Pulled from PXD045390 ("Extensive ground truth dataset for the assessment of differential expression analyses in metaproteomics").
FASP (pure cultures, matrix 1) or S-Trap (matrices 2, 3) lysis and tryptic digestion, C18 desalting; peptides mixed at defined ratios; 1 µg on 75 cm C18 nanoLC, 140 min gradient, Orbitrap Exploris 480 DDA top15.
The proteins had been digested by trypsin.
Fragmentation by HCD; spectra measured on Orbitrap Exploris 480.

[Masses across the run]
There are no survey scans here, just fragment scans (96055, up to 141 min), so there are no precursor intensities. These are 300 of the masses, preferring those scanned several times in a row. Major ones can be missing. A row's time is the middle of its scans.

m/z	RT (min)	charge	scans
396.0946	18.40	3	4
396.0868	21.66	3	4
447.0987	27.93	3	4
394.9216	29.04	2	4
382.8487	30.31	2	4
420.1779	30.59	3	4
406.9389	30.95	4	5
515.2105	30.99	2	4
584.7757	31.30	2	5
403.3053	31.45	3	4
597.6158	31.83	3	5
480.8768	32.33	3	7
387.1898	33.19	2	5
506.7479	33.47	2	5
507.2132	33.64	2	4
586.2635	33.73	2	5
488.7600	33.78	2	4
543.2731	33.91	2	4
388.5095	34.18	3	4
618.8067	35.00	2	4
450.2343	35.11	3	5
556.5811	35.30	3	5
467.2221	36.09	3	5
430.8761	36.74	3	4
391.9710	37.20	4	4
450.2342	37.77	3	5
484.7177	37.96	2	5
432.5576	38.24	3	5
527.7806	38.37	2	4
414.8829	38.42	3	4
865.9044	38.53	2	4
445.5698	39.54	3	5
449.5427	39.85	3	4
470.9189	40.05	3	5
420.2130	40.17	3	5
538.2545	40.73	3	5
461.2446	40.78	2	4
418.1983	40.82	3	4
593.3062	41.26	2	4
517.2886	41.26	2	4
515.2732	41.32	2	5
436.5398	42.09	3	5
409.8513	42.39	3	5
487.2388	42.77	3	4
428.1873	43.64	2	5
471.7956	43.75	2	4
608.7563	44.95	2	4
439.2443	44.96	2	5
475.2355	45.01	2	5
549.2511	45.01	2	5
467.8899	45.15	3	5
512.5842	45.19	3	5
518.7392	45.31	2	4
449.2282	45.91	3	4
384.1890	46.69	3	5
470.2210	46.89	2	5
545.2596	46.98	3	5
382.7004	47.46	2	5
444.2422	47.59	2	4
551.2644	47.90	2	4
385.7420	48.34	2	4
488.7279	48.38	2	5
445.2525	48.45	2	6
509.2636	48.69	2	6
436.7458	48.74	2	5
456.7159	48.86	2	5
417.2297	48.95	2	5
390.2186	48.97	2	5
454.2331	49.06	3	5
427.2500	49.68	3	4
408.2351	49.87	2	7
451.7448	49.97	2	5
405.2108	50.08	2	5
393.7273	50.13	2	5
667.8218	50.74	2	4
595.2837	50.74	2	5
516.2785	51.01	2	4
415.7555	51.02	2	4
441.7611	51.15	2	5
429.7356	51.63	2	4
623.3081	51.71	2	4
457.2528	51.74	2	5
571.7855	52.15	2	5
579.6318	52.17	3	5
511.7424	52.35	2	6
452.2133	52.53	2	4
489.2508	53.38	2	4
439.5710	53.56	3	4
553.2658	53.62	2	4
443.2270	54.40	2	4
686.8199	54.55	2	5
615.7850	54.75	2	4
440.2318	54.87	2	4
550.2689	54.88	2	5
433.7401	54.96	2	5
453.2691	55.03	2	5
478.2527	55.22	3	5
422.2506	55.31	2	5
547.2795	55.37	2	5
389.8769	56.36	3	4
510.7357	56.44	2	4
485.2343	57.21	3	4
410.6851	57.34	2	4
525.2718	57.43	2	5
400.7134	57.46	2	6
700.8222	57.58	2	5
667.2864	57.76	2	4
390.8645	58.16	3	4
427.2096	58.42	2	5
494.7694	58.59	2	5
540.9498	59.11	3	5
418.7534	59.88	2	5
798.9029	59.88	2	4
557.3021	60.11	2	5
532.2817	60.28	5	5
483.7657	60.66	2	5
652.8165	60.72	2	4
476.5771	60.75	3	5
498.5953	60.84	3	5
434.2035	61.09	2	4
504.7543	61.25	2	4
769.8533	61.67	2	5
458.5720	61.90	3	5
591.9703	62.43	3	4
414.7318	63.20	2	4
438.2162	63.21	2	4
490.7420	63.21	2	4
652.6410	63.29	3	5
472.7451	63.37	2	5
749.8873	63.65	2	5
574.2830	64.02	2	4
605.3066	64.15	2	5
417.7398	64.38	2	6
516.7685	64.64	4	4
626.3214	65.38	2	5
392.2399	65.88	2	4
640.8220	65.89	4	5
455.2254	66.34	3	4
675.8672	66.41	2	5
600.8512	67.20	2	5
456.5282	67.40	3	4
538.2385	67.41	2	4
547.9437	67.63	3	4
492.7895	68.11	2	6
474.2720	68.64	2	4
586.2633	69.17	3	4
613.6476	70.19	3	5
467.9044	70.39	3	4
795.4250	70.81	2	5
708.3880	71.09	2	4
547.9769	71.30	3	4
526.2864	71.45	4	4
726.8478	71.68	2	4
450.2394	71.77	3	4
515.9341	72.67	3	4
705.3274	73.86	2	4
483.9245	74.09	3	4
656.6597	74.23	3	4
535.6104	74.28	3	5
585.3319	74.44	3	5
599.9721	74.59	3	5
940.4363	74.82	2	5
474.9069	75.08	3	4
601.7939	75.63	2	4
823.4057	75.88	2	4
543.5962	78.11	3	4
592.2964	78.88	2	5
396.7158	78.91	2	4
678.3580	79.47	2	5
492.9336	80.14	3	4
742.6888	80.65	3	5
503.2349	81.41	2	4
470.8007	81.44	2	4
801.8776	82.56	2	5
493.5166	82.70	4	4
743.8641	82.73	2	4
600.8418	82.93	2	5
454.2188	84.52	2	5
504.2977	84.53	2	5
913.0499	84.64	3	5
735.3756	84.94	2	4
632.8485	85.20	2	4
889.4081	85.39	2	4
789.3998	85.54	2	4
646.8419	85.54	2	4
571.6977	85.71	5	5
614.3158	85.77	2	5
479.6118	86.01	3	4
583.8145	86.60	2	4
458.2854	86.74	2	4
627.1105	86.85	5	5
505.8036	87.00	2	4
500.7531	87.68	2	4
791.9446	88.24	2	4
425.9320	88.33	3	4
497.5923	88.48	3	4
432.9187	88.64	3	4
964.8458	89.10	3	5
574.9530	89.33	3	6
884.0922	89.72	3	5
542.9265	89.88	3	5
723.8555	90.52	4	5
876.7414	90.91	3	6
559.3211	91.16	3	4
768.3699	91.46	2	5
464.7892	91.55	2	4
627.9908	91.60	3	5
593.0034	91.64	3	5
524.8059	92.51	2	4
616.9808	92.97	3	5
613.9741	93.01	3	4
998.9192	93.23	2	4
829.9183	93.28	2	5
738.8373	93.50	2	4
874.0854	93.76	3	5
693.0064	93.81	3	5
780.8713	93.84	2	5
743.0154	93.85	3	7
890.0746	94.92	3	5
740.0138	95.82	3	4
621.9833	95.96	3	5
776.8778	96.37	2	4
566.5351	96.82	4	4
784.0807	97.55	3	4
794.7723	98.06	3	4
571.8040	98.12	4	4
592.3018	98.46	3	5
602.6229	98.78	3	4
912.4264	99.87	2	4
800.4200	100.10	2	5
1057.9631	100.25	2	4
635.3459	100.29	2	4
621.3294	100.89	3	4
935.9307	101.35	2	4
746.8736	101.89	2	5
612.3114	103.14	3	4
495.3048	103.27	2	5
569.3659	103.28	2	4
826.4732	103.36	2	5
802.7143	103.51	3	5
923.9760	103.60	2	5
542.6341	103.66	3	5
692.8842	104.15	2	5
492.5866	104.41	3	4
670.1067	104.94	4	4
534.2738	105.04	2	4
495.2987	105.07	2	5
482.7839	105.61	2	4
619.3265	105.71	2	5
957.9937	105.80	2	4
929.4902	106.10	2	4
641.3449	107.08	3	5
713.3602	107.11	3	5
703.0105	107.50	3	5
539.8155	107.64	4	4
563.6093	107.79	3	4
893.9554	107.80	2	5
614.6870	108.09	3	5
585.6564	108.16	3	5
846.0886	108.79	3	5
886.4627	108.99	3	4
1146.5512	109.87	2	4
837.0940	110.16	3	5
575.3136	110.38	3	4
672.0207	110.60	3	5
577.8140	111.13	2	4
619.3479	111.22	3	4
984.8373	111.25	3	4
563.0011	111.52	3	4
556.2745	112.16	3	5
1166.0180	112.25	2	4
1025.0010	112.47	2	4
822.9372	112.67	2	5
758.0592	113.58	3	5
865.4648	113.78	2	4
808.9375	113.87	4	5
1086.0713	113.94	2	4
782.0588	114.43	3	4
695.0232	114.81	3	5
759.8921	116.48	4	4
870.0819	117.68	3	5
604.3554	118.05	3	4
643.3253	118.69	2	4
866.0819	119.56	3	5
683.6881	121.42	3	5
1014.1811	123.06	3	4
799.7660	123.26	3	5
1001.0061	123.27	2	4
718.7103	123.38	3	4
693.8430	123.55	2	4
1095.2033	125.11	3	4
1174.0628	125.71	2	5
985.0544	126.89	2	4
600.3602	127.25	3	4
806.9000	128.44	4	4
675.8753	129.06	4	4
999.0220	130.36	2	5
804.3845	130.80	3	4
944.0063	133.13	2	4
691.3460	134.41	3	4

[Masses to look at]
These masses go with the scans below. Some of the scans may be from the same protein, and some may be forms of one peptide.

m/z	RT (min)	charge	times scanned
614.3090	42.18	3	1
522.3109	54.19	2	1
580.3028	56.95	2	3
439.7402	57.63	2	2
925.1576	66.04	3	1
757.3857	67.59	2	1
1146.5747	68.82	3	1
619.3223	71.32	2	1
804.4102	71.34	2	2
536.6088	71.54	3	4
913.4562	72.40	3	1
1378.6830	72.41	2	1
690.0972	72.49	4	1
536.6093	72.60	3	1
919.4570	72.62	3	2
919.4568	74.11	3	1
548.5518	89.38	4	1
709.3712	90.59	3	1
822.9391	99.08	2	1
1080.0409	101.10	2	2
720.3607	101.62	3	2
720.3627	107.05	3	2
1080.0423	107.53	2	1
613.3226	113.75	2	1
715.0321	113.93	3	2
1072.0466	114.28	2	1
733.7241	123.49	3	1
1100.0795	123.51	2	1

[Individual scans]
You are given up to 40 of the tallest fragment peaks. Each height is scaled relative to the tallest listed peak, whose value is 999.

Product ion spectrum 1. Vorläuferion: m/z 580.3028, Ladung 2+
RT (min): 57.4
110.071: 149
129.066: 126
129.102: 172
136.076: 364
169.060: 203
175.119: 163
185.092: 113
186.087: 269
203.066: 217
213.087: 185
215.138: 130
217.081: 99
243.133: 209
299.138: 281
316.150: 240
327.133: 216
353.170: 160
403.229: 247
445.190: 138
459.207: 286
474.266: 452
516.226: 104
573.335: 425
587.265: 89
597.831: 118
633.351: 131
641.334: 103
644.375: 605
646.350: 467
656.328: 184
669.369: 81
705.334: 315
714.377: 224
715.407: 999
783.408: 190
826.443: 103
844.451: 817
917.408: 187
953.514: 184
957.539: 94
Sequences that fit:
- SDIEAAVAGGAAK, 99%
From: Acetyltransferase component of pyruvate dehydrogenase complex (pdhC, Q1MH32, Rhizobium johnstonii)
Peaks accounted for: 715.41 is y9+, 844.45 is y10+, 644.38 is y8+, 474.27 is y6+, 573.34 is y7+, 186.09 is internal AGG, 403.23 is y5+, 316.15 is b3+, 203.07 is b2+, 243.13 is internal IE, 129.10 is y1-H2O+, 445.19 is b4+, 215.14 is internal IE-CO, 129.07 is internal AG, 516.23 is b5+, 826.44 is y10-H2O+, 957.54 is y11+, 587.27 is b6+

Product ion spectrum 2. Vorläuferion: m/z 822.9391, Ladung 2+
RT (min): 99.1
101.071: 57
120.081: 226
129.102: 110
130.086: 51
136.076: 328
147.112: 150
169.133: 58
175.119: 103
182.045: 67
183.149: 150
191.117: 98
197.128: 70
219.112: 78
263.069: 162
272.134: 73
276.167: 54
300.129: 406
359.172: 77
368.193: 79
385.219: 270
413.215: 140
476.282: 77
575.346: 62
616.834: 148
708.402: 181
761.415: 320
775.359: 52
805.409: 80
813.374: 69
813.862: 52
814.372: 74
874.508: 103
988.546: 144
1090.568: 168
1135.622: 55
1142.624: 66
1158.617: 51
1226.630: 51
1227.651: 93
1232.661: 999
Sequences that fit:
- IGGGGAPFNLGEVTVTR, 99%
From: Phosphonate utilisation protein (phnG, Q1MMY6, Rhizobium johnstonii)
Peaks accounted for: 1232.66 is y11+, 761.42 is y7+, 385.22 is a6+, 120.08 is imm F, 616.83 is y11++, 988.55 is y9+, 413.22 is b6+, 175.12 is y1+, 874.51 is y8+, 476.28 is y4+, 359.17 is internal PFN, 575.35 is y5+, 1135.62 is y10+, 276.17 is y2+

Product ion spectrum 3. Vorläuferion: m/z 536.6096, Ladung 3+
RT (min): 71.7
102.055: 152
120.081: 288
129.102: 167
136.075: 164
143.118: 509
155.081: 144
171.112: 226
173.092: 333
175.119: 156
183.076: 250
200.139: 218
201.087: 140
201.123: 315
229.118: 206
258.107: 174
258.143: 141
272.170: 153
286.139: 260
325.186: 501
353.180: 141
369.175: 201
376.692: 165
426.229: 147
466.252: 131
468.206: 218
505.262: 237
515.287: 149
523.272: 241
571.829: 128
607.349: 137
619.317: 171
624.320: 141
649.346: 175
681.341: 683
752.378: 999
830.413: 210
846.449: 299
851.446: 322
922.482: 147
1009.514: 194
Sequences that fit:
- EAGIDLSAVAGTGPHGR, 99%
From: Acetyltransferase component of pyruvate dehydrogenase complex (pdhC, Q1MH32, Rhizobium johnstonii)
Peaks accounted for: 752.38 is y8+, 681.34 is y7+, 143.12 is internal GI-CO, 173.09 is a2+, 851.45 is y9+, 201.12 is internal LS, 286.14 is internal GID, 183.08 is b2-H2O+, 523.27 is y5+, 505.26 is y11++, 171.11 is internal GI, 468.21 is b5-H2O+, 229.12 is internal ID, 1009.51 is y11+, 258.11 is b3+, 619.32 is y13++, 376.69 is y8++, 175.12 is y1+, 102.06 is a1+, 922.48 is y10+, 426.23 is y9++, 155.08 is internal GP, 258.14 is internal SAV, 353.18 is b4-H2O+, 624.32 is y6+, 201.09 is b2+, 466.25 is y4+

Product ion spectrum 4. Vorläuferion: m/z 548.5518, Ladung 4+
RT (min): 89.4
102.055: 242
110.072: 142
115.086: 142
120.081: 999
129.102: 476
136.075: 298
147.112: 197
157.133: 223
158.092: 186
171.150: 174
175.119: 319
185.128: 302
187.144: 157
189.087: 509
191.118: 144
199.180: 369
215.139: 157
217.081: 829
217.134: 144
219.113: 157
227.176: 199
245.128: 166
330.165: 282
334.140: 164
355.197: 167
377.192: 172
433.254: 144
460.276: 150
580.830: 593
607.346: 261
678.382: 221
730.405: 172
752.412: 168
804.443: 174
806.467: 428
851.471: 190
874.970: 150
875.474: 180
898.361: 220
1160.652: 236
Sequences that fit:
- SELLAAFDALPEKPVAHQVR, 90%
From: Phosphonate utilisation protein (phnG, Q1MMY6, Rhizobium johnstonii)
Peaks accounted for: 120.08 is imm F, 217.08 is b2+, 580.83 is y10++, 189.09 is a2+, 806.47 is y7+, 199.18 is internal LL-CO, 175.12 is y1+, 185.13 is internal LA, 330.17 is b3+, 102.06 is imm E, 1160.65 is y10+, 157.13 is internal LA-CO, 227.18 is internal LL, 158.09 is y1-NH3+, 875.47 is y16++ isotope, 730.41 is y13++, 355.20 is internal PEK, 334.14 is internal AFD, 219.11 is internal AF, 874.97 is y16++, 191.12 is internal AF-CO, 110.07 is imm H

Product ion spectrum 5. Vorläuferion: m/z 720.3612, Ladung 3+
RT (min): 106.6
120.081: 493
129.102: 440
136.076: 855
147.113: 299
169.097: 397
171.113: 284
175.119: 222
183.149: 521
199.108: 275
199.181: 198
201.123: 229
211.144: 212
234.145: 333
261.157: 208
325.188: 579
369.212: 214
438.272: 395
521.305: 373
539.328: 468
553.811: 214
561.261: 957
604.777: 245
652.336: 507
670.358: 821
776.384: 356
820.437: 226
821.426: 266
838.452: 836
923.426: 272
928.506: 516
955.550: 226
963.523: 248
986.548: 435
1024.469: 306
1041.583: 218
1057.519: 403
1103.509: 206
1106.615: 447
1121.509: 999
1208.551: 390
Sequences that fit:
- PINITMPALSPTM(+15.99)EEGNLSK, 99%
From: Acetyltransferase component of pyruvate dehydrogenase complex (pdhC, Q1MH32, Rhizobium johnstonii)
Peaks accounted for: 1121.51 is y10+, 561.26 is y10++, 838.45 is b8+, 670.36 is b6+, 325.19 is b3+, 183.15 is a2+, 539.33 is b5+, 129.10 is y1-H2O+, 1057.52 is y10-CH4SO+, 169.10 is internal PA, 438.27 is b4+, 1208.55 is y11+, 521.31 is b5-H2O+, 776.38 is y7+, 234.15 is y2+, 1024.47 is y9+, 147.11 is y1+, 171.11 is internal PT-CO, 199.11 is internal PT, 923.43 is y8+, 821.43 is b8-NH3+, 604.78 is y11++, 201.12 is internal LS, 820.44 is b8-H2O+, 369.21 is internal PALS, 211.14 is b2+, 1103.51 is y10-H2O+

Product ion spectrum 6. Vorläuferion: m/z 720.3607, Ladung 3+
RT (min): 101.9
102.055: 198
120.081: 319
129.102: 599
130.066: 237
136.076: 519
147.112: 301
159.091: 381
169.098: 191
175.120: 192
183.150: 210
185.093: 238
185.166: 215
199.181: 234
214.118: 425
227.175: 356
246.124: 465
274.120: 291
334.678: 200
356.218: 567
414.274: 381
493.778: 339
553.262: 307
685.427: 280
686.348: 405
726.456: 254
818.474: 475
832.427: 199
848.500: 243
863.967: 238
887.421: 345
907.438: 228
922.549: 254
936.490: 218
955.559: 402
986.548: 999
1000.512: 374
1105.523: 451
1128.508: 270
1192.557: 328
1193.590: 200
Sequences that fit:
- PINITM(+15.99)PALSPTMEEGNLSK, 60%
- something unlisted, 40%
From: Acetyltransferase component of pyruvate dehydrogenase complex (pdhC, Q1MH32, Rhizobium johnstonii), if the peptide is right
Peaks accounted for: 129.10 is y1-H2O+, 1105.52 is y10+, 686.35 is b6+, 1192.56 is y11+, 553.26 is y10++, 147.11 is y1+, 183.15 is a2+, 102.06 is imm E

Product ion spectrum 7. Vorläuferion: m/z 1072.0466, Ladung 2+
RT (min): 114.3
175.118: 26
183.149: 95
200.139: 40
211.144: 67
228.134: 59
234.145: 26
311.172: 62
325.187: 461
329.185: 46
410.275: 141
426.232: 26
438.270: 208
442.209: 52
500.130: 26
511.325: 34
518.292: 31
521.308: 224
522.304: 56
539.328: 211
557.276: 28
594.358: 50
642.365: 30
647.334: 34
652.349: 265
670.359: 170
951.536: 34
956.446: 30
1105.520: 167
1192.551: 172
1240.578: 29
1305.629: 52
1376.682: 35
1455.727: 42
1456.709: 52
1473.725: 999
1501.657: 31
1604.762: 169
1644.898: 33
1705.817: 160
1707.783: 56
Against scan 5, the neutral mass is about 15.98 Da lighter. The peaks in common include scan 5's b2+, b3+, b4+, b6+ and y2+. Moved by the same mass: that scan's y10+ to 1105.52, y11+ to 1192.55.
Sequences that fit:
- PINITMPALSPTMEEGNLSK, 99%
From: Acetyltransferase component of pyruvate dehydrogenase complex (pdhC, Q1MH32, Rhizobium johnstonii)
Peaks accounted for: 1473.73 is y14+, 325.19 is b3+, 652.35 is b6-H2O+, 521.31 is b5-H2O+, 438.27 is b4+, 1192.55 is y11+, 670.36 is b6+, 1604.76 is y15+, 1105.52 is y10+, 1705.82 is y16+, 410.28 is a4+, 183.15 is a2+, 211.14 is b2+, 311.17 is internal NIT-H2O, 228.13 is internal IN, 1456.71 is y14-NH3+, 1305.63 is y12+, 329.19 is internal NIT, 1455.73 is y14-H2O+, 200.14 is internal IN-CO, 1376.68 is y13+, 951.54 is b9+, 647.33 is y6+, 518.29 is y5+, 642.37 is a6+, 234.15 is y2+

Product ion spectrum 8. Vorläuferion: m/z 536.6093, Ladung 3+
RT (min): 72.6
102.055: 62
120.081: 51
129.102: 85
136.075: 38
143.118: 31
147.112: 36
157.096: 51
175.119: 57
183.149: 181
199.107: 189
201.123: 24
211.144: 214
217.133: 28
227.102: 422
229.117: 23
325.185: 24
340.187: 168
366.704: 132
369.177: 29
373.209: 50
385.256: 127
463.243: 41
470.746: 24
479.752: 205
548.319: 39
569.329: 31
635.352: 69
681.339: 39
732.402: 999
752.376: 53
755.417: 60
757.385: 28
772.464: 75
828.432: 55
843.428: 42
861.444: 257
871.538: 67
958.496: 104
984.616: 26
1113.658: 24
The same precursor as scan 3. The peaks in common include that scan's y1+, y7+ and y8+.
Sequences that fit:
- EAGIDLSAVAGTGPHGR, 90%
From: Acetyltransferase component of pyruvate dehydrogenase complex (pdhC, Q1MH32, Rhizobium johnstonii)
Peaks accounted for: 102.06 is a1+, 175.12 is y1+, 752.38 is y8+, 681.34 is y7+, 757.39 is b8+
Looks chimeric with: LPEPSYPLR/2 at m/z 536.29, with 211.14 is b2+, 340.19 is b3+, 385.26 is y3+, 548.32 is y4+, 635.35 is y5+, 732.40 is y6+, 861.44 is y7+, 958.50 is y8+

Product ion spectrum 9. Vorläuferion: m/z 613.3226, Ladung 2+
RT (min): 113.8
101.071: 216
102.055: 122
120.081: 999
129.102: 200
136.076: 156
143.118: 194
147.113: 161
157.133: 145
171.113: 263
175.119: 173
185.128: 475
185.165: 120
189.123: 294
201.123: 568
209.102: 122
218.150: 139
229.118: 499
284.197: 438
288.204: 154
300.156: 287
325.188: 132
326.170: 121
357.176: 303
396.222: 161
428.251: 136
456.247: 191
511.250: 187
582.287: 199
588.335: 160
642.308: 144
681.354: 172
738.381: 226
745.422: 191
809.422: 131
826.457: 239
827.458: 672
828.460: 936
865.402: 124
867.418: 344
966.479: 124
Sequences that fit:
- DLAGVADPGAVAVA, 99%
From: Dihydroxyacetone kinase (dhaK1, Q1MF84, Rhizobium johnstonii)
Peaks accounted for: 201.12 is a2+, 229.12 is b2+, 867.42 is b10+, 357.18 is b4+, 189.12 is y2+, 300.16 is b3+, 171.11 is y2-H2O+, 456.25 is b5+, 681.35 is y8-H2O+, 396.22 is internal PGAVA, 642.31 is b7+, 428.25 is a5+, 325.19 is internal PGAV, 966.48 is b11+

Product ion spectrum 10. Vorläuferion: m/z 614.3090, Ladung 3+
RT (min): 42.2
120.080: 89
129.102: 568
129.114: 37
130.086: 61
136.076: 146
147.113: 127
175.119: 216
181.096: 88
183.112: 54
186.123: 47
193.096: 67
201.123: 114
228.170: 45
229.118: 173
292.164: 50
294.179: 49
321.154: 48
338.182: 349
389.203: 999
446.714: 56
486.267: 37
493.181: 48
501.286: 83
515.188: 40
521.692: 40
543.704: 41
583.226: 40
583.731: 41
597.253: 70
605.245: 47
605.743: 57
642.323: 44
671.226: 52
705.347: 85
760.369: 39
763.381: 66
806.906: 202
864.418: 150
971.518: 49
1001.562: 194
Sequences that fit:
- LDSGSVGHAQALGTDREK, 90%
From: Phosphonate utilisation protein (phnG, Q1MMY6, Rhizobium johnstonii)
Peaks accounted for: 129.10 is y1-H2O+, 806.91 is y16++, 229.12 is b2+, 864.42 is y17++, 147.11 is y1+, 201.12 is a2+, 705.35 is y6+, 763.38 is y15++, 130.09 is y1-NH3+, 129.11 is imm R

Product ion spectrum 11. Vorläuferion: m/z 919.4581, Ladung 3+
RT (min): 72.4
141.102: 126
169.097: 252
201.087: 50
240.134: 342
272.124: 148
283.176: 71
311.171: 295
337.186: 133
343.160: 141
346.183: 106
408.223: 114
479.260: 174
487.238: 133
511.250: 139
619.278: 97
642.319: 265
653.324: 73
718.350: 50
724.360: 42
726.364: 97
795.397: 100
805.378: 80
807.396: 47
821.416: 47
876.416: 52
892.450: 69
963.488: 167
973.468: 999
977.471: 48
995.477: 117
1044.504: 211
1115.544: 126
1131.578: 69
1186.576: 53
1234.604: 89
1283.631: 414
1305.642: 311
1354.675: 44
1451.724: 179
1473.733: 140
Sequences that fit:
- AEAAPAPAQSTPAAAPAPAAAPASVSADGNR, 99%
From: Acetyltransferase component of pyruvate dehydrogenase complex (pdhC, Q1MH32, Rhizobium johnstonii)
Peaks accounted for: 973.47 is y10+, 1283.63 is y14+, 240.13 is internal AAP, 1305.64 is b15+, 311.17 is internal AAPA, 642.32 is y14++, 169.10 is internal AP, 1044.50 is y11+, 1451.72 is y16+, 479.26 is internal PAAAPA, 272.12 is b3+, 343.16 is b4+, 1473.73 is b17+, 511.25 is b6+, 337.19 is internal APAP, 487.24 is y10++, 141.10 is internal AP-CO, 1115.54 is y12+, 995.48 is b11+, 408.22 is internal PAAAP, 346.18 is y3+, 726.36 is y16++, 619.28 is y6+, 1234.60 is b14+, 805.38 is y8+, 1186.58 is y13+, 876.42 is y9+, 718.35 is y7+, 201.09 is b2+, 977.47 is b11-H2O+, 807.40 is b9+, 1354.68 is y15+

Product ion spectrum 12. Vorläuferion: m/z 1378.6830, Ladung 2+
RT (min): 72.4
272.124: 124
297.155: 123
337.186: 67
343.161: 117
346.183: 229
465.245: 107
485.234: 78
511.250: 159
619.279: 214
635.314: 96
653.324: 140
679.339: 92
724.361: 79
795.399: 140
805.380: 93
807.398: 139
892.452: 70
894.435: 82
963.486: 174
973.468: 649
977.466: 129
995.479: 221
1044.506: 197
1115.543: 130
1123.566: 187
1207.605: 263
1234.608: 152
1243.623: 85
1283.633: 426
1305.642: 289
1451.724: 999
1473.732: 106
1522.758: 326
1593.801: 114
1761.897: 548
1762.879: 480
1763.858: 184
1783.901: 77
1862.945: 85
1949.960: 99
Same neutral mass as scan 11, at another charge and at about the same time. Recurring here: that scan's y3+, y6+, y8+, y10+, y11+, y12+, y14+ and y16+.
Sequences that fit:
- AEAAPAPAQSTPAAAPAPAAAPASVSADGNR, 99%
From: Acetyltransferase component of pyruvate dehydrogenase complex (pdhC, Q1MH32, Rhizobium johnstonii)
Peaks accounted for: 1451.72 is y16+, 973.47 is y10+, 1761.90 is y20+, 1283.63 is y14+, 1522.76 is y17+, 1305.64 is b15+, 1207.61 is y27++, 346.18 is y3+, 995.48 is b11+, 619.28 is y6+, 1044.51 is y11+, 1123.57 is y25++, 511.25 is b6+, 1234.61 is b14+, 807.40 is b9+, 1115.54 is y12+, 977.47 is b11-H2O+, 272.12 is b3+, 297.16 is internal PAQ, 343.16 is b4+, 1593.80 is y18+, 465.25 is internal PAPAQ, 1473.73 is b17+, 1949.96 is y22+, 805.38 is y8+, 679.34 is b8+, 1862.95 is y21+, 894.44 is b10+, 485.23 is internal PAQST, 1783.90 is b21+, 337.19 is internal APAP

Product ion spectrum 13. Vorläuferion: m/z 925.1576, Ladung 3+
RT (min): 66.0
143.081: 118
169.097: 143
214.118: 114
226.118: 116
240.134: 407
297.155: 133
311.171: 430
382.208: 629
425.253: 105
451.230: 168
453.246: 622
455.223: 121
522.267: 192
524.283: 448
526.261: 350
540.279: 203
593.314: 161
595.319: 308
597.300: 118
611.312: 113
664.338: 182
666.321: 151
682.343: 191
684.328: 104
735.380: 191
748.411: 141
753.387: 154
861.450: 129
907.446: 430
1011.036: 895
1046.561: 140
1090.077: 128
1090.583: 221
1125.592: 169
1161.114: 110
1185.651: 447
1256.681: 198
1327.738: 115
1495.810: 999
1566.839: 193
Sequences that fit:
- AAAPAAAASAPQASAAPAAAPK(+57.02)GASEEAVLK, 30%
- something unlisted, 70%
From: Acetyltransferase component of pyruvate dehydrogenase complex (pdhC, Q1MH32, Rhizobium johnstonii), if the peptide is right
Peaks accounted for: 1495.81 is y15+, 1011.04 is y21++, 382.21 is b5+, 453.25 is b6+, 524.28 is b7+, 1185.65 is y11+, 311.17 is b4+, 240.13 is internal AAP, 526.26 is internal PQASAA, 595.32 is b8+, 1090.58 is y23++ isotope, 1256.68 is y12+, 1566.84 is y16+, 682.34 is b9+, 735.38 is b10-H2O+, 664.34 is b9-H2O+, 1125.59 is y24++, 753.39 is b10+, 169.10 is internal AP, 748.41 is y15++, 1046.56 is y22++, 297.16 is internal APQ, 1090.08 is y23++, 455.22 is internal PQASA, 143.08 is b2+, 226.12 is internal PQ, 214.12 is b3+, 1161.11 is y25++, 425.25 is a6+

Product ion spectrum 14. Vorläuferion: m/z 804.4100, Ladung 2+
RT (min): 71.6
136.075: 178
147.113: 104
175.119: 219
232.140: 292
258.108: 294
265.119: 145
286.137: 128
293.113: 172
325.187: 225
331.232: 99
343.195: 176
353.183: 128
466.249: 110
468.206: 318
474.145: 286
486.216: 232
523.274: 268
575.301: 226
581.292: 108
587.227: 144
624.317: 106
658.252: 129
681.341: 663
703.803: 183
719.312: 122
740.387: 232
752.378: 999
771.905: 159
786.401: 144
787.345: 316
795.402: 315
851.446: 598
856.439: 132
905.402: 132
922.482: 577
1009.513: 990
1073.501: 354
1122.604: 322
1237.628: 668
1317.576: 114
Same neutral mass as scan 8, in a different charge state. Recurring here: scan 8's y1+, y7+ and y8+.
Sequences that fit:
- EAGIDLSAVAGTGPHGR, 99%
From: Acetyltransferase component of pyruvate dehydrogenase complex (pdhC, Q1MH32, Rhizobium johnstonii)
Peaks accounted for: 752.38 is y8+, 1009.51 is y11+, 1237.63 is y13+, 681.34 is y7+, 851.45 is y9+, 922.48 is y10+, 1122.60 is y12+, 468.21 is b5-H2O+, 795.40 is parent-H2O++, 258.11 is b3+, 232.14 is y2+, 523.27 is y5+, 486.22 is b5+, 175.12 is y1+, 856.44 is b9+, 353.18 is b4-H2O+, 286.14 is internal GID, 466.25 is y4+, 581.29 is b6-H2O+, 624.32 is y6+

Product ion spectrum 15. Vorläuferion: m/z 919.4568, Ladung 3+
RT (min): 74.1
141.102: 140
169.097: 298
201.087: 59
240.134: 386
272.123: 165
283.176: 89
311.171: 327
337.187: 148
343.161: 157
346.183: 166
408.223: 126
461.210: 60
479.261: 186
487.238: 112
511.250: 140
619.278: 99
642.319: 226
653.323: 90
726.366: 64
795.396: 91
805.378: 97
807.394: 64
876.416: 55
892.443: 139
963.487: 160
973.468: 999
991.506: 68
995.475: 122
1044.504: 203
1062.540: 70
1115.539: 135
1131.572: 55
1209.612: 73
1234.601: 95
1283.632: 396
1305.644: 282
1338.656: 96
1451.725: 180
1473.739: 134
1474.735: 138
The same neutral mass as scan 12, in a different charge state, but 2 min later. Recurring here: scan 12's y3+, y6+, y8+, y10+, y11+, y12+, y14+ and y16+.
Sequences that fit:
- AEAAPAPAQSTPAAAPAPAAAPASVSADGNR, 99%
From: Acetyltransferase component of pyruvate dehydrogenase complex (pdhC, Q1MH32, Rhizobium johnstonii)
Peaks accounted for: 973.47 is y10+, 1283.63 is y14+, 240.13 is internal AAP, 311.17 is internal AAPA, 169.10 is internal AP, 1305.64 is b15+, 642.32 is y14++, 1044.50 is y11+, 479.26 is internal PAAAPA, 1451.73 is y16+, 346.18 is y3+, 272.12 is b3+, 343.16 is b4+, 337.19 is internal APAP, 511.25 is b6+, 141.10 is internal AP-CO, 1474.74 is b17+ isotope, 1115.54 is y12+, 1473.74 is b17+, 408.22 is internal PAAAP, 995.48 is b11+, 487.24 is y10++, 619.28 is y6+, 805.38 is y8+, 1234.60 is b14+, 726.37 is y16++, 807.39 is b9+, 461.21 is y4+, 201.09 is b2+, 876.42 is y9+

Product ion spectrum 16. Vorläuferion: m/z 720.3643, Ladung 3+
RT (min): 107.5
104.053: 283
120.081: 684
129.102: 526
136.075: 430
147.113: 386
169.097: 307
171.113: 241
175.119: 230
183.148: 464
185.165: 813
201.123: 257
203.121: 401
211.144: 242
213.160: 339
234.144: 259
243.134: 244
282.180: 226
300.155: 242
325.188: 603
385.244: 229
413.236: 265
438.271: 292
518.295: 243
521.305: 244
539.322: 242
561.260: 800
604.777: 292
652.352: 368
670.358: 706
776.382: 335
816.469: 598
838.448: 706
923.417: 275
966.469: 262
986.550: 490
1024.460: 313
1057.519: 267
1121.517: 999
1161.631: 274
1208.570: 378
The same precursor as scan 5. The peaks in common include scan 5's y1+, y2+, y7+, y8+, y9+, y10+, y10++ and y11++.
Sequences that fit:
- PINITMPALSPTM(+15.99)EEGNLSK, 99%
From: Acetyltransferase component of pyruvate dehydrogenase complex (pdhC, Q1MH32, Rhizobium johnstonii)
Peaks accounted for: 1121.52 is y10+, 561.26 is y10++, 670.36 is b6+, 838.45 is b8+, 325.19 is b3+, 129.10 is y1-H2O+, 183.15 is a2+, 147.11 is y1+, 652.35 is b6-H2O+, 776.38 is y7+, 1024.46 is y9+, 169.10 is internal PA, 438.27 is b4+, 604.78 is y11++, 104.05 is imm M, 923.42 is y8+, 1057.52 is y10-CH4SO+, 966.47 is y18-NH3++, 234.14 is y2+, 201.12 is internal LS, 521.31 is b5-H2O+, 518.30 is y5+, 211.14 is b2+, 539.32 is b5+, 282.18 is internal PAL

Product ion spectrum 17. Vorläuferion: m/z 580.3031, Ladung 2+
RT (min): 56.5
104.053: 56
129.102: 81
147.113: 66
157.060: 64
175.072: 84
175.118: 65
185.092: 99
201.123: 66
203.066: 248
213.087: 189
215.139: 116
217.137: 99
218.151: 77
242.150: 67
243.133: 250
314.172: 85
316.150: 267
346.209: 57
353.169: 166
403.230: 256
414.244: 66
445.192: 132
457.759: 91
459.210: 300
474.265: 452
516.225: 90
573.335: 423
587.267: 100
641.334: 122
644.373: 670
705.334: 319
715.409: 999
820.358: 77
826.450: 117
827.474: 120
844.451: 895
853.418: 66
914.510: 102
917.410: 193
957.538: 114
Same precursor as scan 1. Shared peaks include scan 1's b6+, y5+, y6+, y7+, y8+, y9+, y10+ and y11+.
Sequences that fit:
- SDIEAAVAGGAAK, 99%
From: Acetyltransferase component of pyruvate dehydrogenase complex (pdhC, Q1MH32, Rhizobium johnstonii)
Peaks accounted for: 715.41 is y9+, 844.45 is y10+, 644.37 is y8+, 474.27 is y6+, 573.34 is y7+, 316.15 is b3+, 403.23 is y5+, 243.13 is internal IE, 203.07 is b2+, 445.19 is b4+, 215.14 is internal IE-CO, 957.54 is y11+, 587.27 is b6+, 516.23 is b5+, 314.17 is internal IEA, 175.07 is a2+, 129.10 is y1-H2O+, 218.15 is y2+, 201.12 is y2-NH3+, 147.11 is y1+, 346.21 is y4+
Looks chimeric with: AGLPDPTM(+15.99)NAR/2 at m/z 579.78, with 175.12 is y1+, 242.15 is b3+, 705.33 is y6+, 820.36 is y7+, 917.41 is y8+

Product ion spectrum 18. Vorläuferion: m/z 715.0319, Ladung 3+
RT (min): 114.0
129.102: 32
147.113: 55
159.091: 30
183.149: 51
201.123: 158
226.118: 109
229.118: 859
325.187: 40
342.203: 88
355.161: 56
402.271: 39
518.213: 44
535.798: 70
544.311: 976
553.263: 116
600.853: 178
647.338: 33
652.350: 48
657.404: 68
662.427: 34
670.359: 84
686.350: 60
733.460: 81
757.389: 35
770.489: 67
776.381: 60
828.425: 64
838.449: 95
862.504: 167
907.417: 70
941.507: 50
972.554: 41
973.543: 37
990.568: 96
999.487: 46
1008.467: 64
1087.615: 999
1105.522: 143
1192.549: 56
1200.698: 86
The same neutral mass as scan 7, at another charge and at about the same time. Recurring here: that scan's b3+, b6+, y6+, y10+ and y11+.
Sequences that fit:
- PINITMPALSPTMEEGNLSK, 99%
From: Acetyltransferase component of pyruvate dehydrogenase complex (pdhC, Q1MH32, Rhizobium johnstonii)
Peaks accounted for: 1105.52 is y10+, 553.26 is y10++, 838.45 is b8+, 670.36 is b6+, 907.42 is y8+, 1008.47 is y9+, 776.38 is y7+, 1192.55 is y11+, 147.11 is y1+, 183.15 is a2+, 652.35 is b6-H2O+, 325.19 is b3+, 647.34 is y6+, 129.10 is y1-H2O+
Looks chimeric with: VEIPQEAFIAALK/2 at m/z 714.91, with 229.12 is b2+, 342.20 is b3+, 402.27 is y4+, 662.43 is y6+, 733.46 is y7+, 862.50 is y8+, 990.57 is y9+, 1087.62 is y10+, 1200.70 is y11+

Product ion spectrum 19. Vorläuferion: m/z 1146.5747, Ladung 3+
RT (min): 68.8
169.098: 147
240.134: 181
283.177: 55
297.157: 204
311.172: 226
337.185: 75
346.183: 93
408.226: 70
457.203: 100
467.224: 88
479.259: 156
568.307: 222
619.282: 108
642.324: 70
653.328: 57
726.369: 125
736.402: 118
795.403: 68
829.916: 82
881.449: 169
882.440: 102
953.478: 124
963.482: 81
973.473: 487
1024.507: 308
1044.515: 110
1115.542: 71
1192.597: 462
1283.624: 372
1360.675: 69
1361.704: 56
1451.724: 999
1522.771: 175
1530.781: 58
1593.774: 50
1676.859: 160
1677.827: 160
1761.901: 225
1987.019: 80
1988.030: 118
Relative to scan 11, the neutral mass is about 681.35 Da heavier. Recurring here: scan 11's y6+, y10+, y11+, y12+, y14+, y14++, y16+ and y16++. Shifted by that mass: that scan's b2+ to 882.44 (b10+ here), b3+ to 953.48 (b11+ here), b4+ to 1024.51 (b12+ here), b6+ to 1192.60 (b14+ here), b15+ to 1987.02 (b23+ here).
Sequences that fit:
- ADGAAAPKAEAAPAPAQSTPAAAPAPAAAPASVSADGNR, 90%
From: Acetyltransferase component of pyruvate dehydrogenase complex (pdhC, Q1MH32, Rhizobium johnstonii)
Peaks accounted for: 1451.72 is y16+, 973.47 is y10+, 1192.60 is b14+, 1283.62 is y14+, 1024.51 is b12+, 311.17 is internal AAAP, 1761.90 is y20+, 568.31 is internal PKAEAA, 297.16 is internal PAQ, 240.13 is internal AAP, 1522.77 is y17+, 881.45 is y20++, 479.26 is internal PAAAPA, 169.10 is internal AP, 726.37 is y16++, 953.48 is b11+, 1988.03 is b23+ isotope, 1044.52 is y11+, 619.28 is y6+, 882.44 is b10+, 457.20 is b6+, 346.18 is y3+, 829.92 is b19-H2O++, 1987.02 is b23+, 337.19 is internal APAP, 1115.54 is y12+, 408.23 is internal PAAAP, 642.32 is y14++, 1360.68 is b16+, 1593.77 is y18+

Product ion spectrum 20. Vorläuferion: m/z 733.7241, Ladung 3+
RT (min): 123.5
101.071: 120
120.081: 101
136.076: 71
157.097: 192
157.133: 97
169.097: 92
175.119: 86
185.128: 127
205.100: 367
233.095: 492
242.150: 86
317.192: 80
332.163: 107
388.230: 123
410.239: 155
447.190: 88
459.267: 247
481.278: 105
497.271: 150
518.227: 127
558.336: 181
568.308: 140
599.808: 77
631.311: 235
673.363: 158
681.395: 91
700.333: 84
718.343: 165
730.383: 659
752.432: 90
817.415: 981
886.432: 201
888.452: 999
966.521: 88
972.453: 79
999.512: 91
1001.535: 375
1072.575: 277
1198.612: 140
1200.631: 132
Sequences that fit:
- TMVDALSPALQALASGDVAAAAR, 90%
From: Dihydroxyacetone kinase (dhaK1, Q1MF84, Rhizobium johnstonii)
Peaks accounted for: 888.45 is y10+, 817.42 is y9+, 730.38 is y8+, 233.10 is b2+, 1001.54 is y11+, 205.10 is a2+, 1072.58 is y12+, 459.27 is y5+, 631.31 is b6+, 886.43 is b9+, 558.34 is y6+, 718.34 is b7+, 673.36 is y7+, 410.24 is internal PALQ, 1198.61 is b12+, 1200.63 is y13+, 185.13 is internal AL, 518.23 is b5+, 388.23 is y4+, 101.07 is imm Q, 332.16 is b3+, 481.28 is internal PALQA, 157.13 is internal AL-CO, 169.10 is internal PA, 999.51 is b10+, 447.19 is b4+, 175.12 is y1+, 242.15 is internal LQ, 700.33 is b7-H2O+, 317.19 is y3+

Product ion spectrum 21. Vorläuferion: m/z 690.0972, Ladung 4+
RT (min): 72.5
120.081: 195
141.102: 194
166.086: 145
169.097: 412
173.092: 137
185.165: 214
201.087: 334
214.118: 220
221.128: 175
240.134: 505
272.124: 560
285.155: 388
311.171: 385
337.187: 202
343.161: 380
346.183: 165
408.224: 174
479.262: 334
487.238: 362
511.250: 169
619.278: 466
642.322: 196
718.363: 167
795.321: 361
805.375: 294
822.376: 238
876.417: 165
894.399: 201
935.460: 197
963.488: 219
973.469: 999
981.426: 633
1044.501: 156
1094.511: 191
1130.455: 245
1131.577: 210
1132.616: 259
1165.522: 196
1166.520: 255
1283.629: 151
Sequences that fit:
- AEAAPAPAQSTPAAAPAPAAAPASVSADGNR as its M+1 isotope, 90%
From: Acetyltransferase component of pyruvate dehydrogenase complex (pdhC, Q1MH32, Rhizobium johnstonii)
Peaks accounted for: 973.47 is y10+, 272.12 is b3+, 240.13 is internal AAP, 619.28 is y6+, 311.17 is internal AAPA, 343.16 is b4+, 487.24 is y10++, 201.09 is b2+, 479.26 is internal PAAAPA, 805.38 is y8+, 214.12 is internal AAA, 337.19 is internal APAP, 642.32 is y14++, 408.22 is internal PAAAP, 511.25 is b6+, 876.42 is y9+, 346.18 is y3+, 1044.50 is y11+, 1283.63 is y14+, 173.09 is a2+

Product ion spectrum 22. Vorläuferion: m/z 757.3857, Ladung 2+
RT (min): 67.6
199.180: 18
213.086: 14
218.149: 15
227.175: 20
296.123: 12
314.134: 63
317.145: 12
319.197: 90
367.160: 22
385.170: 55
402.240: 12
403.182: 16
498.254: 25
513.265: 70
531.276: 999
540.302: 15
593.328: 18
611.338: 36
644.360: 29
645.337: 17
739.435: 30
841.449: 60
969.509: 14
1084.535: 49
Sequences that fit:
- TSAGLN(+0.98)GAPVAGDNLR, 90%
From: Dihydroxyacetone kinase (dhaK1, Q1MF84, Rhizobium johnstonii)
Peaks accounted for: 841.45 is y8+, 1084.54 is y11+, 645.34 is y6+, 969.51 is y10+, 317.15 is b4+, 402.24 is y3+

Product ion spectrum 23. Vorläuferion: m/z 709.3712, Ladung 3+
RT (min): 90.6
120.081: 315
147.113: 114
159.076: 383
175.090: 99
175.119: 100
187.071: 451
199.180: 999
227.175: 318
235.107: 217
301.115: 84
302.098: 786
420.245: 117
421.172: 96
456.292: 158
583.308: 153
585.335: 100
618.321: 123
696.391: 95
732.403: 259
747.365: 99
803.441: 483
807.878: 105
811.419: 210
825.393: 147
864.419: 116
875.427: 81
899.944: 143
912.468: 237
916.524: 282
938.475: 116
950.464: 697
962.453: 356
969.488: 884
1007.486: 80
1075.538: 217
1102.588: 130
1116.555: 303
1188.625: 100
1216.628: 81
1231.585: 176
Sequences that fit:
- LITALC(+57.02)EHLISQESELNR, 99%
From: Dihydroxyacetone kinase (dhaK1, Q1MF84, Rhizobium johnstonii)
Peaks accounted for: 199.18 is a2+, 950.46 is y16++, 962.45 is y8+, 227.18 is b2+, 1075.54 is y9+, 899.94 is y15++, 618.32 is y5+, 938.48 is b8+, 864.42 is y14++, 807.88 is y13++, 175.12 is y1+, 1188.63 is y10+, 747.37 is y6+, 875.43 is y7+
Looks chimeric with: DADFGTDIYSSVK/2 at m/z 709.33, with 147.11 is y1+, 187.07 is b2+, 302.10 is b3+, 420.25 is y4+, 583.31 is y5+, 696.39 is y6+, 811.42 is y7+, 912.47 is y8+, 969.49 is y9+, 1116.56 is y10+, 1231.59 is y11+

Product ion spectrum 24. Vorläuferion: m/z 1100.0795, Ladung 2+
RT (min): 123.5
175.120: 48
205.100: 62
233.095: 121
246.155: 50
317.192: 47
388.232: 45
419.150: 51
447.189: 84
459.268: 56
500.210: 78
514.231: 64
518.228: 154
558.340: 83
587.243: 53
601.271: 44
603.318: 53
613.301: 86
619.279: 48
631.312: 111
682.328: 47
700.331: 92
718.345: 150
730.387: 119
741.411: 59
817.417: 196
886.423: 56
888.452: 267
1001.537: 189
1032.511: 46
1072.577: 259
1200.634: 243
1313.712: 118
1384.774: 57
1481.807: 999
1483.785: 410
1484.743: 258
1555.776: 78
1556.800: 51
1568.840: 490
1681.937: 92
Same neutral mass as scan 20, at another charge and at about the same time. The peaks in common include that scan's y5+, y6+, y8+, y9+, y10+, y11+, y12+ and y13+.
Sequences that fit:
- TMVDALSPALQALASGDVAAAAR, 99%
From: Dihydroxyacetone kinase (dhaK1, Q1MF84, Rhizobium johnstonii)
Peaks accounted for: 1481.81 is y16+, 1568.84 is y17+, 888.45 is y10+, 1072.58 is y12+, 1200.63 is y13+, 817.42 is y9+, 1001.54 is y11+, 518.23 is b5+, 718.35 is b7+, 233.10 is b2+, 730.39 is y8+, 1313.71 is y14+, 631.31 is b6+, 700.33 is b7-H2O+, 1681.94 is y18+, 613.30 is b6-H2O+, 447.19 is b4+, 558.34 is y6+, 500.21 is b5-H2O+, 205.10 is a2+, 741.41 is y16++, 1384.77 is y15+, 459.27 is y5+, 886.42 is b9+, 603.32 is a6+, 246.16 is y2+, 175.12 is y1+, 317.19 is y3+, 388.23 is y4+

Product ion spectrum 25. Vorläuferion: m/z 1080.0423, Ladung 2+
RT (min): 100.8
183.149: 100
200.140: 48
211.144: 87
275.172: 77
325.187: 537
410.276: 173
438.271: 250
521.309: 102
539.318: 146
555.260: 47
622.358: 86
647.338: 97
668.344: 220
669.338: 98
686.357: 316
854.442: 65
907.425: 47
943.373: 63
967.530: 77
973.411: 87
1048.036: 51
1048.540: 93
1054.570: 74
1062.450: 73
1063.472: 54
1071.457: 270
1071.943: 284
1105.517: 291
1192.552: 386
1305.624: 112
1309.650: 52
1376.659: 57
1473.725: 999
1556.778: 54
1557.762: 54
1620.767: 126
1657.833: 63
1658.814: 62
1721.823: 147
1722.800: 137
Same neutral mass as scan 16, at another charge, but 7 min earlier. A modification may sit on another residue here, which would move the fragments between the two sites. Recurring here: that scan's b2+, b3+, b4+ and b5+.
Sequences that fit:
- PINITM(+15.99)PALSPTMEEGNLSK, 99%
From: Acetyltransferase component of pyruvate dehydrogenase complex (pdhC, Q1MH32, Rhizobium johnstonii)
Peaks accounted for: 1473.73 is y14+, 325.19 is b3+, 1192.55 is y11+, 686.36 is b6+, 1105.52 is y10+, 438.27 is b4+, 668.34 is b6-H2O+, 410.28 is a4+, 1721.82 is y16+, 539.32 is b5+, 1620.77 is y15+, 1305.62 is y12+, 521.31 is b5-H2O+, 183.15 is a2+, 669.34 is b6-NH3+, 647.34 is y6+, 1048.54 is parent-CH4SO++ isotope, 211.14 is b2+, 622.36 is b6-CH4SO+, 967.53 is b9+, 1054.57 is b10+, 854.44 is b8+, 1376.66 is y13+, 1048.04 is parent-CH4SO++, 907.43 is y8+

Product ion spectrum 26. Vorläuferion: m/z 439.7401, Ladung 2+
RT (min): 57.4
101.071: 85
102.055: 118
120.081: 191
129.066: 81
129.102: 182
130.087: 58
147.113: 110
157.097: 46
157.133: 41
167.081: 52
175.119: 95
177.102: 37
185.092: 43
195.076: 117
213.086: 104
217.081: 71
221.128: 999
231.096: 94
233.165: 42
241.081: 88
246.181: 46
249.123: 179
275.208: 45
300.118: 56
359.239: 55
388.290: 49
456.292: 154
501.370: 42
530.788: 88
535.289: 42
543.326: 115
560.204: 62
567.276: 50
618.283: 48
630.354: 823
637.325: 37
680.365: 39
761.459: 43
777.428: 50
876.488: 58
Sequences that fit:
- TFSSPLAR, 99%
From: Acetyltransferase component of pyruvate dehydrogenase complex (pdhC, Q1MH32, Rhizobium johnstonii)
Peaks accounted for: 221.13 is a2+, 630.35 is y6+, 120.08 is imm F, 249.12 is b2+, 456.29 is y4+, 543.33 is y5+, 175.12 is y1+, 359.24 is y3+, 167.08 is internal SP-H2O, 777.43 is y7+, 157.10 is internal SP-CO, 185.09 is internal SP

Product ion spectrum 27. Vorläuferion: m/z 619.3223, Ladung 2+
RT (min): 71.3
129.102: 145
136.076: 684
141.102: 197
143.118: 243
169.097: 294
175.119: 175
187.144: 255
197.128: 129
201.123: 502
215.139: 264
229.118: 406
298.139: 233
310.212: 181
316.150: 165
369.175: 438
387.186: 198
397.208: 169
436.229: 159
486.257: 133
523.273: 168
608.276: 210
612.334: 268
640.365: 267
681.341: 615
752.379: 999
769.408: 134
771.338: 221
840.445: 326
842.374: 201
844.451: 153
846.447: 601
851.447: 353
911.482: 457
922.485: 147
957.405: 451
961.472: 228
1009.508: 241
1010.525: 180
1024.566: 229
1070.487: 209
Against scan 14, the neutral mass is about 370.18 Da lighter. The peaks in common include scan 14's y1+, y5+, y7+, y8+, y9+, y10+ and y11+. Moved by the same mass: scan 14's b9+ to 486.26 (b5+ here).
Sequences that fit:
- DLSAVAGTGPHGR, 99%
From: Acetyltransferase component of pyruvate dehydrogenase complex (pdhC, Q1MH32, Rhizobium johnstonii)
Peaks accounted for: 752.38 is y8+, 681.34 is y7+, 201.12 is a2+, 369.18 is b4-H2O+, 229.12 is b2+, 851.45 is y9+, 1009.51 is y11+, 298.14 is b3-H2O+, 387.19 is b4+, 175.12 is y1+, 523.27 is y5+, 316.15 is b3+, 922.49 is y10+, 486.26 is b5+

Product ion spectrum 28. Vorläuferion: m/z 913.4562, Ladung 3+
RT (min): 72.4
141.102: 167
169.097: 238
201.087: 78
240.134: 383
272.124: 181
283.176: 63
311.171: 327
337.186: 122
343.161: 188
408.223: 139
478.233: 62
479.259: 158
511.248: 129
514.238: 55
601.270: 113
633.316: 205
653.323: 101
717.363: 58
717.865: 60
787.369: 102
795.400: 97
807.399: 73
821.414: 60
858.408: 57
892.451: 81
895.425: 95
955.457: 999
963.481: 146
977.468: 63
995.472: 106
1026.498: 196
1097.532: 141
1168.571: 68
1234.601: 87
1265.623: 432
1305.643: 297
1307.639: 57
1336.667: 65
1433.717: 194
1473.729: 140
Relative to scan 15, the neutral mass is about 18.00 Da lighter. Recurring here: that scan's b3+, b4+, b6+, b9+, b11+, b14+, b15+ and b17+. Moved by the same mass, divided by the ion's charge: that scan's y6+ to 601.27, y8+ to 787.37, y9+ to 858.41, y10+ to 955.46, y10++ to 478.23.
Sequences that fit:
- AEAAPAPAQSTPAAAPAPAAAPASVSAD(-18.01)GNR, 80%
- something unlisted, 20%
From: Acetyltransferase component of pyruvate dehydrogenase complex (pdhC, Q1MH32, Rhizobium johnstonii), if the peptide is right
Peaks accounted for: 955.46 is y10+, 1265.62 is y14+, 240.13 is internal AAP, 311.17 is internal AAPA, 1305.64 is b15+, 169.10 is internal AP, 633.32 is y14++, 1026.50 is y11+, 1433.72 is y16+, 343.16 is b4+, 272.12 is b3+, 141.10 is internal AP-CO, 479.26 is internal PAAAPA, 1097.53 is y12+, 1473.73 is b17+, 408.22 is internal PAAAP, 511.25 is b6+, 337.19 is internal APAP, 601.27 is y6+, 995.47 is b11+, 787.37 is y8+, 1234.60 is b14+, 201.09 is b2+, 807.40 is b9+, 1168.57 is y13+, 1336.67 is y15+, 977.47 is b11-H2O+, 478.23 is y10++, 717.87 is y16++ isotope, 717.36 is y16++, 858.41 is y9+, 514.24 is y5+

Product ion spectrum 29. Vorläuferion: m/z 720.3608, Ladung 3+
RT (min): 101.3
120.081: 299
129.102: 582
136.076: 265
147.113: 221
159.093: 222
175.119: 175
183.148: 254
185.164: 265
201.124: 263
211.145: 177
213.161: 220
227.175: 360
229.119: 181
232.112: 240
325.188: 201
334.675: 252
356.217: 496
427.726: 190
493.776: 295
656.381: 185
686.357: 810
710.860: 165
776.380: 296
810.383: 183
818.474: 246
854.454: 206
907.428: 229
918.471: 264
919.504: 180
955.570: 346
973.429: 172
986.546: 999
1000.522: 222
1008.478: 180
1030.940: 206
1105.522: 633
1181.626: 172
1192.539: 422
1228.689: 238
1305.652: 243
The same precursor as scan 5, but 5 min earlier. A modification may sit on another residue here, which would move the fragments between the two sites. Recurring here: scan 5's b2+, b3+, y1+ and y7+.
Sequences that fit:
- PINITM(+15.99)PALSPTMEEGNLSK, 99%
From: Acetyltransferase component of pyruvate dehydrogenase complex (pdhC, Q1MH32, Rhizobium johnstonii)
Peaks accounted for: 686.36 is b6+, 1105.52 is y10+, 129.10 is y1-H2O+, 776.38 is y7+, 183.15 is a2+, 907.43 is y8+, 147.11 is y1+, 854.45 is b8+, 325.19 is b3+, 1008.48 is y9+, 211.15 is b2+

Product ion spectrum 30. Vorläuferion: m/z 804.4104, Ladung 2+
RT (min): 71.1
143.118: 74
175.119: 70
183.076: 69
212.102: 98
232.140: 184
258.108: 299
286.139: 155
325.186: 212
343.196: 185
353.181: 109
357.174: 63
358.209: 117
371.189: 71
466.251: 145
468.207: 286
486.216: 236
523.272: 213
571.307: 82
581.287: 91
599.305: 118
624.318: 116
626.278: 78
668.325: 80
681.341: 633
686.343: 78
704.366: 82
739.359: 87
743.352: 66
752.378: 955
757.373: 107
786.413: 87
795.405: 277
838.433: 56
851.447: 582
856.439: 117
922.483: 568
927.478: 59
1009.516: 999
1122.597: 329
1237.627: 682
Same neutral mass as scan 8, at another charge. Recurring here: scan 8's b8+, y1+, y7+ and y8+.
Sequences that fit:
- EAGIDLSAVAGTGPHGR, 99%
From: Acetyltransferase component of pyruvate dehydrogenase complex (pdhC, Q1MH32, Rhizobium johnstonii)
Peaks accounted for: 1009.52 is y11+, 752.38 is y8+, 1237.63 is y13+, 681.34 is y7+, 851.45 is y9+, 922.48 is y10+, 1122.60 is y12+, 258.11 is b3+, 468.21 is b5-H2O+, 795.41 is parent-H2O++, 486.22 is b5+, 523.27 is y5+, 343.20 is a4+, 232.14 is y2+, 286.14 is internal GID, 466.25 is y4+, 599.31 is b6+, 856.44 is b9+, 624.32 is y6+, 353.18 is b4-H2O+, 757.37 is b8+, 581.29 is b6-H2O+, 739.36 is b8-H2O+, 571.31 is a6+, 704.37 is y15++, 668.33 is b7-H2O+, 371.19 is b4+, 175.12 is y1+, 183.08 is b2-H2O+, 357.17 is internal AGID, 927.48 is b10+, 838.43 is b9-H2O+

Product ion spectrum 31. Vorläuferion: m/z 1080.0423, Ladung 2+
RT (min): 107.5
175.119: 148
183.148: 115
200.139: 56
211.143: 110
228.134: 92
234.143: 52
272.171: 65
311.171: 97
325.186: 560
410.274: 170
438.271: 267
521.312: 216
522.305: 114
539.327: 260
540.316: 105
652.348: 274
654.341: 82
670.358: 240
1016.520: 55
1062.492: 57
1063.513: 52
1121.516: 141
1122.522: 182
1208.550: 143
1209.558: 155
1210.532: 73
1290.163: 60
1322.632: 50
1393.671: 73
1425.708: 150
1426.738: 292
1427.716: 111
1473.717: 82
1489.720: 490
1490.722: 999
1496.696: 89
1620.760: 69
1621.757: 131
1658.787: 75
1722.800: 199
Same precursor as scan 25, but 7 min later. A modification may sit on another residue here, which would move the fragments between the two sites. Shared peaks include scan 25's b2+, b3+, b4+ and y15+.
Sequences that fit:
- PINITMPALSPTM(+15.99)EEGNLSK, 90%
From: Acetyltransferase component of pyruvate dehydrogenase complex (pdhC, Q1MH32, Rhizobium johnstonii)
Peaks accounted for: 325.19 is b3+, 1489.72 is y14+, 652.35 is b6-H2O+, 438.27 is b4+, 670.36 is b6+, 521.31 is b5-H2O+, 1122.52 is y10+ isotope, 410.27 is a4+, 1209.56 is y11+ isotope, 1208.55 is y11+, 1121.52 is y10+, 1621.76 is y15+ isotope, 183.15 is a2+, 211.14 is b2+, 228.13 is internal IN, 1620.76 is y15+, 200.14 is internal IN-CO, 234.14 is y2+

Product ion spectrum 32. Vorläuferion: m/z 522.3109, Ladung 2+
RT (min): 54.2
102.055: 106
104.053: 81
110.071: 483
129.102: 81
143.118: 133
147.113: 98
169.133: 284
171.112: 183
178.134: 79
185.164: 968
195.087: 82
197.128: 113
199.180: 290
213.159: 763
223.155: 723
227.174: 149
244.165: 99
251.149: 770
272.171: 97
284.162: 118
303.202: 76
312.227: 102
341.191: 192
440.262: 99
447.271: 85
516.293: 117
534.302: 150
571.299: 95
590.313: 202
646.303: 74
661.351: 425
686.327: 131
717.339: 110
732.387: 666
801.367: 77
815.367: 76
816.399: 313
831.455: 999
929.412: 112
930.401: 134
Sequences that fit:
- LVVAAGTEGVK, 99%
From: Acetyltransferase component of pyruvate dehydrogenase complex (pdhC, Q1MH32, Rhizobium johnstonii)
Peaks accounted for: 831.46 is y9+, 185.16 is a2+, 213.16 is b2+, 732.39 is y8+, 661.35 is y7+, 590.31 is y6+, 171.11 is internal VA, 143.12 is internal VA-CO, 102.06 is imm E, 312.23 is b3+, 147.11 is y1+, 129.10 is y1-H2O+, 303.20 is y3+
Looks chimeric with: HIPVSVNEDMVGHK/3 at m/z 521.26, with 251.15 is b2+, 341.19 is y3+, 440.26 is y4+, 447.27 is b4+, 534.30 is b5+, 571.30 is y5+, 686.33 is y6+, 815.37 is y7+, 929.41 is y8+

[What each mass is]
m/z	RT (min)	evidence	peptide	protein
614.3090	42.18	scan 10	LDSGSVGHAQALGTDREK	phnG
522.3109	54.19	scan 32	LVVAAGTEGVK	pdhC
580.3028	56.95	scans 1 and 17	SDIEAAVAGGAAK	pdhC
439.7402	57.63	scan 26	TFSSPLAR	pdhC
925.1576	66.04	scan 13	AAAPAAAASAPQASAAPAAAPK(+57.02)GASEEAVLK (only a guess)	pdhC, if the peptide is right
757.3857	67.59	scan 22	TSAGLN(+0.98)GAPVAGDNLR	dhaK1
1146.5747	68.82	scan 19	ADGAAAPKAEAAPAPAQSTPAAAPAPAAAPASVSADGNR	pdhC
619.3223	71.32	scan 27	DLSAVAGTGPHGR	pdhC
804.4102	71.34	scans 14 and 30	EAGIDLSAVAGTGPHGR	pdhC
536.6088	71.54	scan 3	EAGIDLSAVAGTGPHGR	pdhC
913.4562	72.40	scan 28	AEAAPAPAQSTPAAAPAPAAAPASVSAD(-18.01)GNR (uncertain)	pdhC, if the peptide is right
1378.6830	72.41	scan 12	AEAAPAPAQSTPAAAPAPAAAPASVSADGNR	pdhC
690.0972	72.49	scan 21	AEAAPAPAQSTPAAAPAPAAAPASVSADGNR as its M+1 isotope	pdhC
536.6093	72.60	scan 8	EAGIDLSAVAGTGPHGR	pdhC
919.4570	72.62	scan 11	AEAAPAPAQSTPAAAPAPAAAPASVSADGNR	pdhC
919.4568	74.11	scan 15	AEAAPAPAQSTPAAAPAPAAAPASVSADGNR	pdhC
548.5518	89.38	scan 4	SELLAAFDALPEKPVAHQVR	phnG
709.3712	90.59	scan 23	LITALC(+57.02)EHLISQESELNR	dhaK1
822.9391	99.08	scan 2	IGGGGAPFNLGEVTVTR	phnG
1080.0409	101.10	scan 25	PINITM(+15.99)PALSPTMEEGNLSK	pdhC
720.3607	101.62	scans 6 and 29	PINITM(+15.99)PALSPTMEEGNLSK	pdhC
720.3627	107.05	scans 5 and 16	PINITMPALSPTM(+15.99)EEGNLSK	pdhC
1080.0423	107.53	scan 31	PINITMPALSPTM(+15.99)EEGNLSK	pdhC
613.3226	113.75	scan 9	DLAGVADPGAVAVA	dhaK1
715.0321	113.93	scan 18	PINITMPALSPTMEEGNLSK	pdhC
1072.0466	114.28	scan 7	PINITMPALSPTMEEGNLSK	pdhC
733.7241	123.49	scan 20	TMVDALSPALQALASGDVAAAAR	dhaK1
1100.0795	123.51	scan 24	TMVDALSPALQALASGDVAAAAR	dhaK1

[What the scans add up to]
- Scans 1, 3, 5, 7, 8, 11, 12, 14, 15, 16, 17, 18, 19, 21, 25, 26, 27, 29, 30, 31 and 32: 8 peptides of Acetyltransferase component of pyruvate dehydrogenase complex (pdhC, Q1MH32, Rhizobium johnstonii). These scans cover residues 2-21, 59-69, 100-146, 151-167 and 171-183 of its 451 residues. Scans 6, 13 and 28 may belong here too.
- Scans 2, 4 and 10: 3 peptides of Phosphonate utilisation protein (phnG, Q1MMY6, Rhizobium johnstonii). These scans cover residues 30-49, 62-78 and 83-100 of its 158 residues.
- Scans 9, 20, 22, 23 and 24: 4 peptides of Dihydroxyacetone kinase (dhaK1, Q1MF84, Rhizobium johnstonii). These scans cover residues 342-357, 361-378, 474-496 and 523-536 of its 546 residues.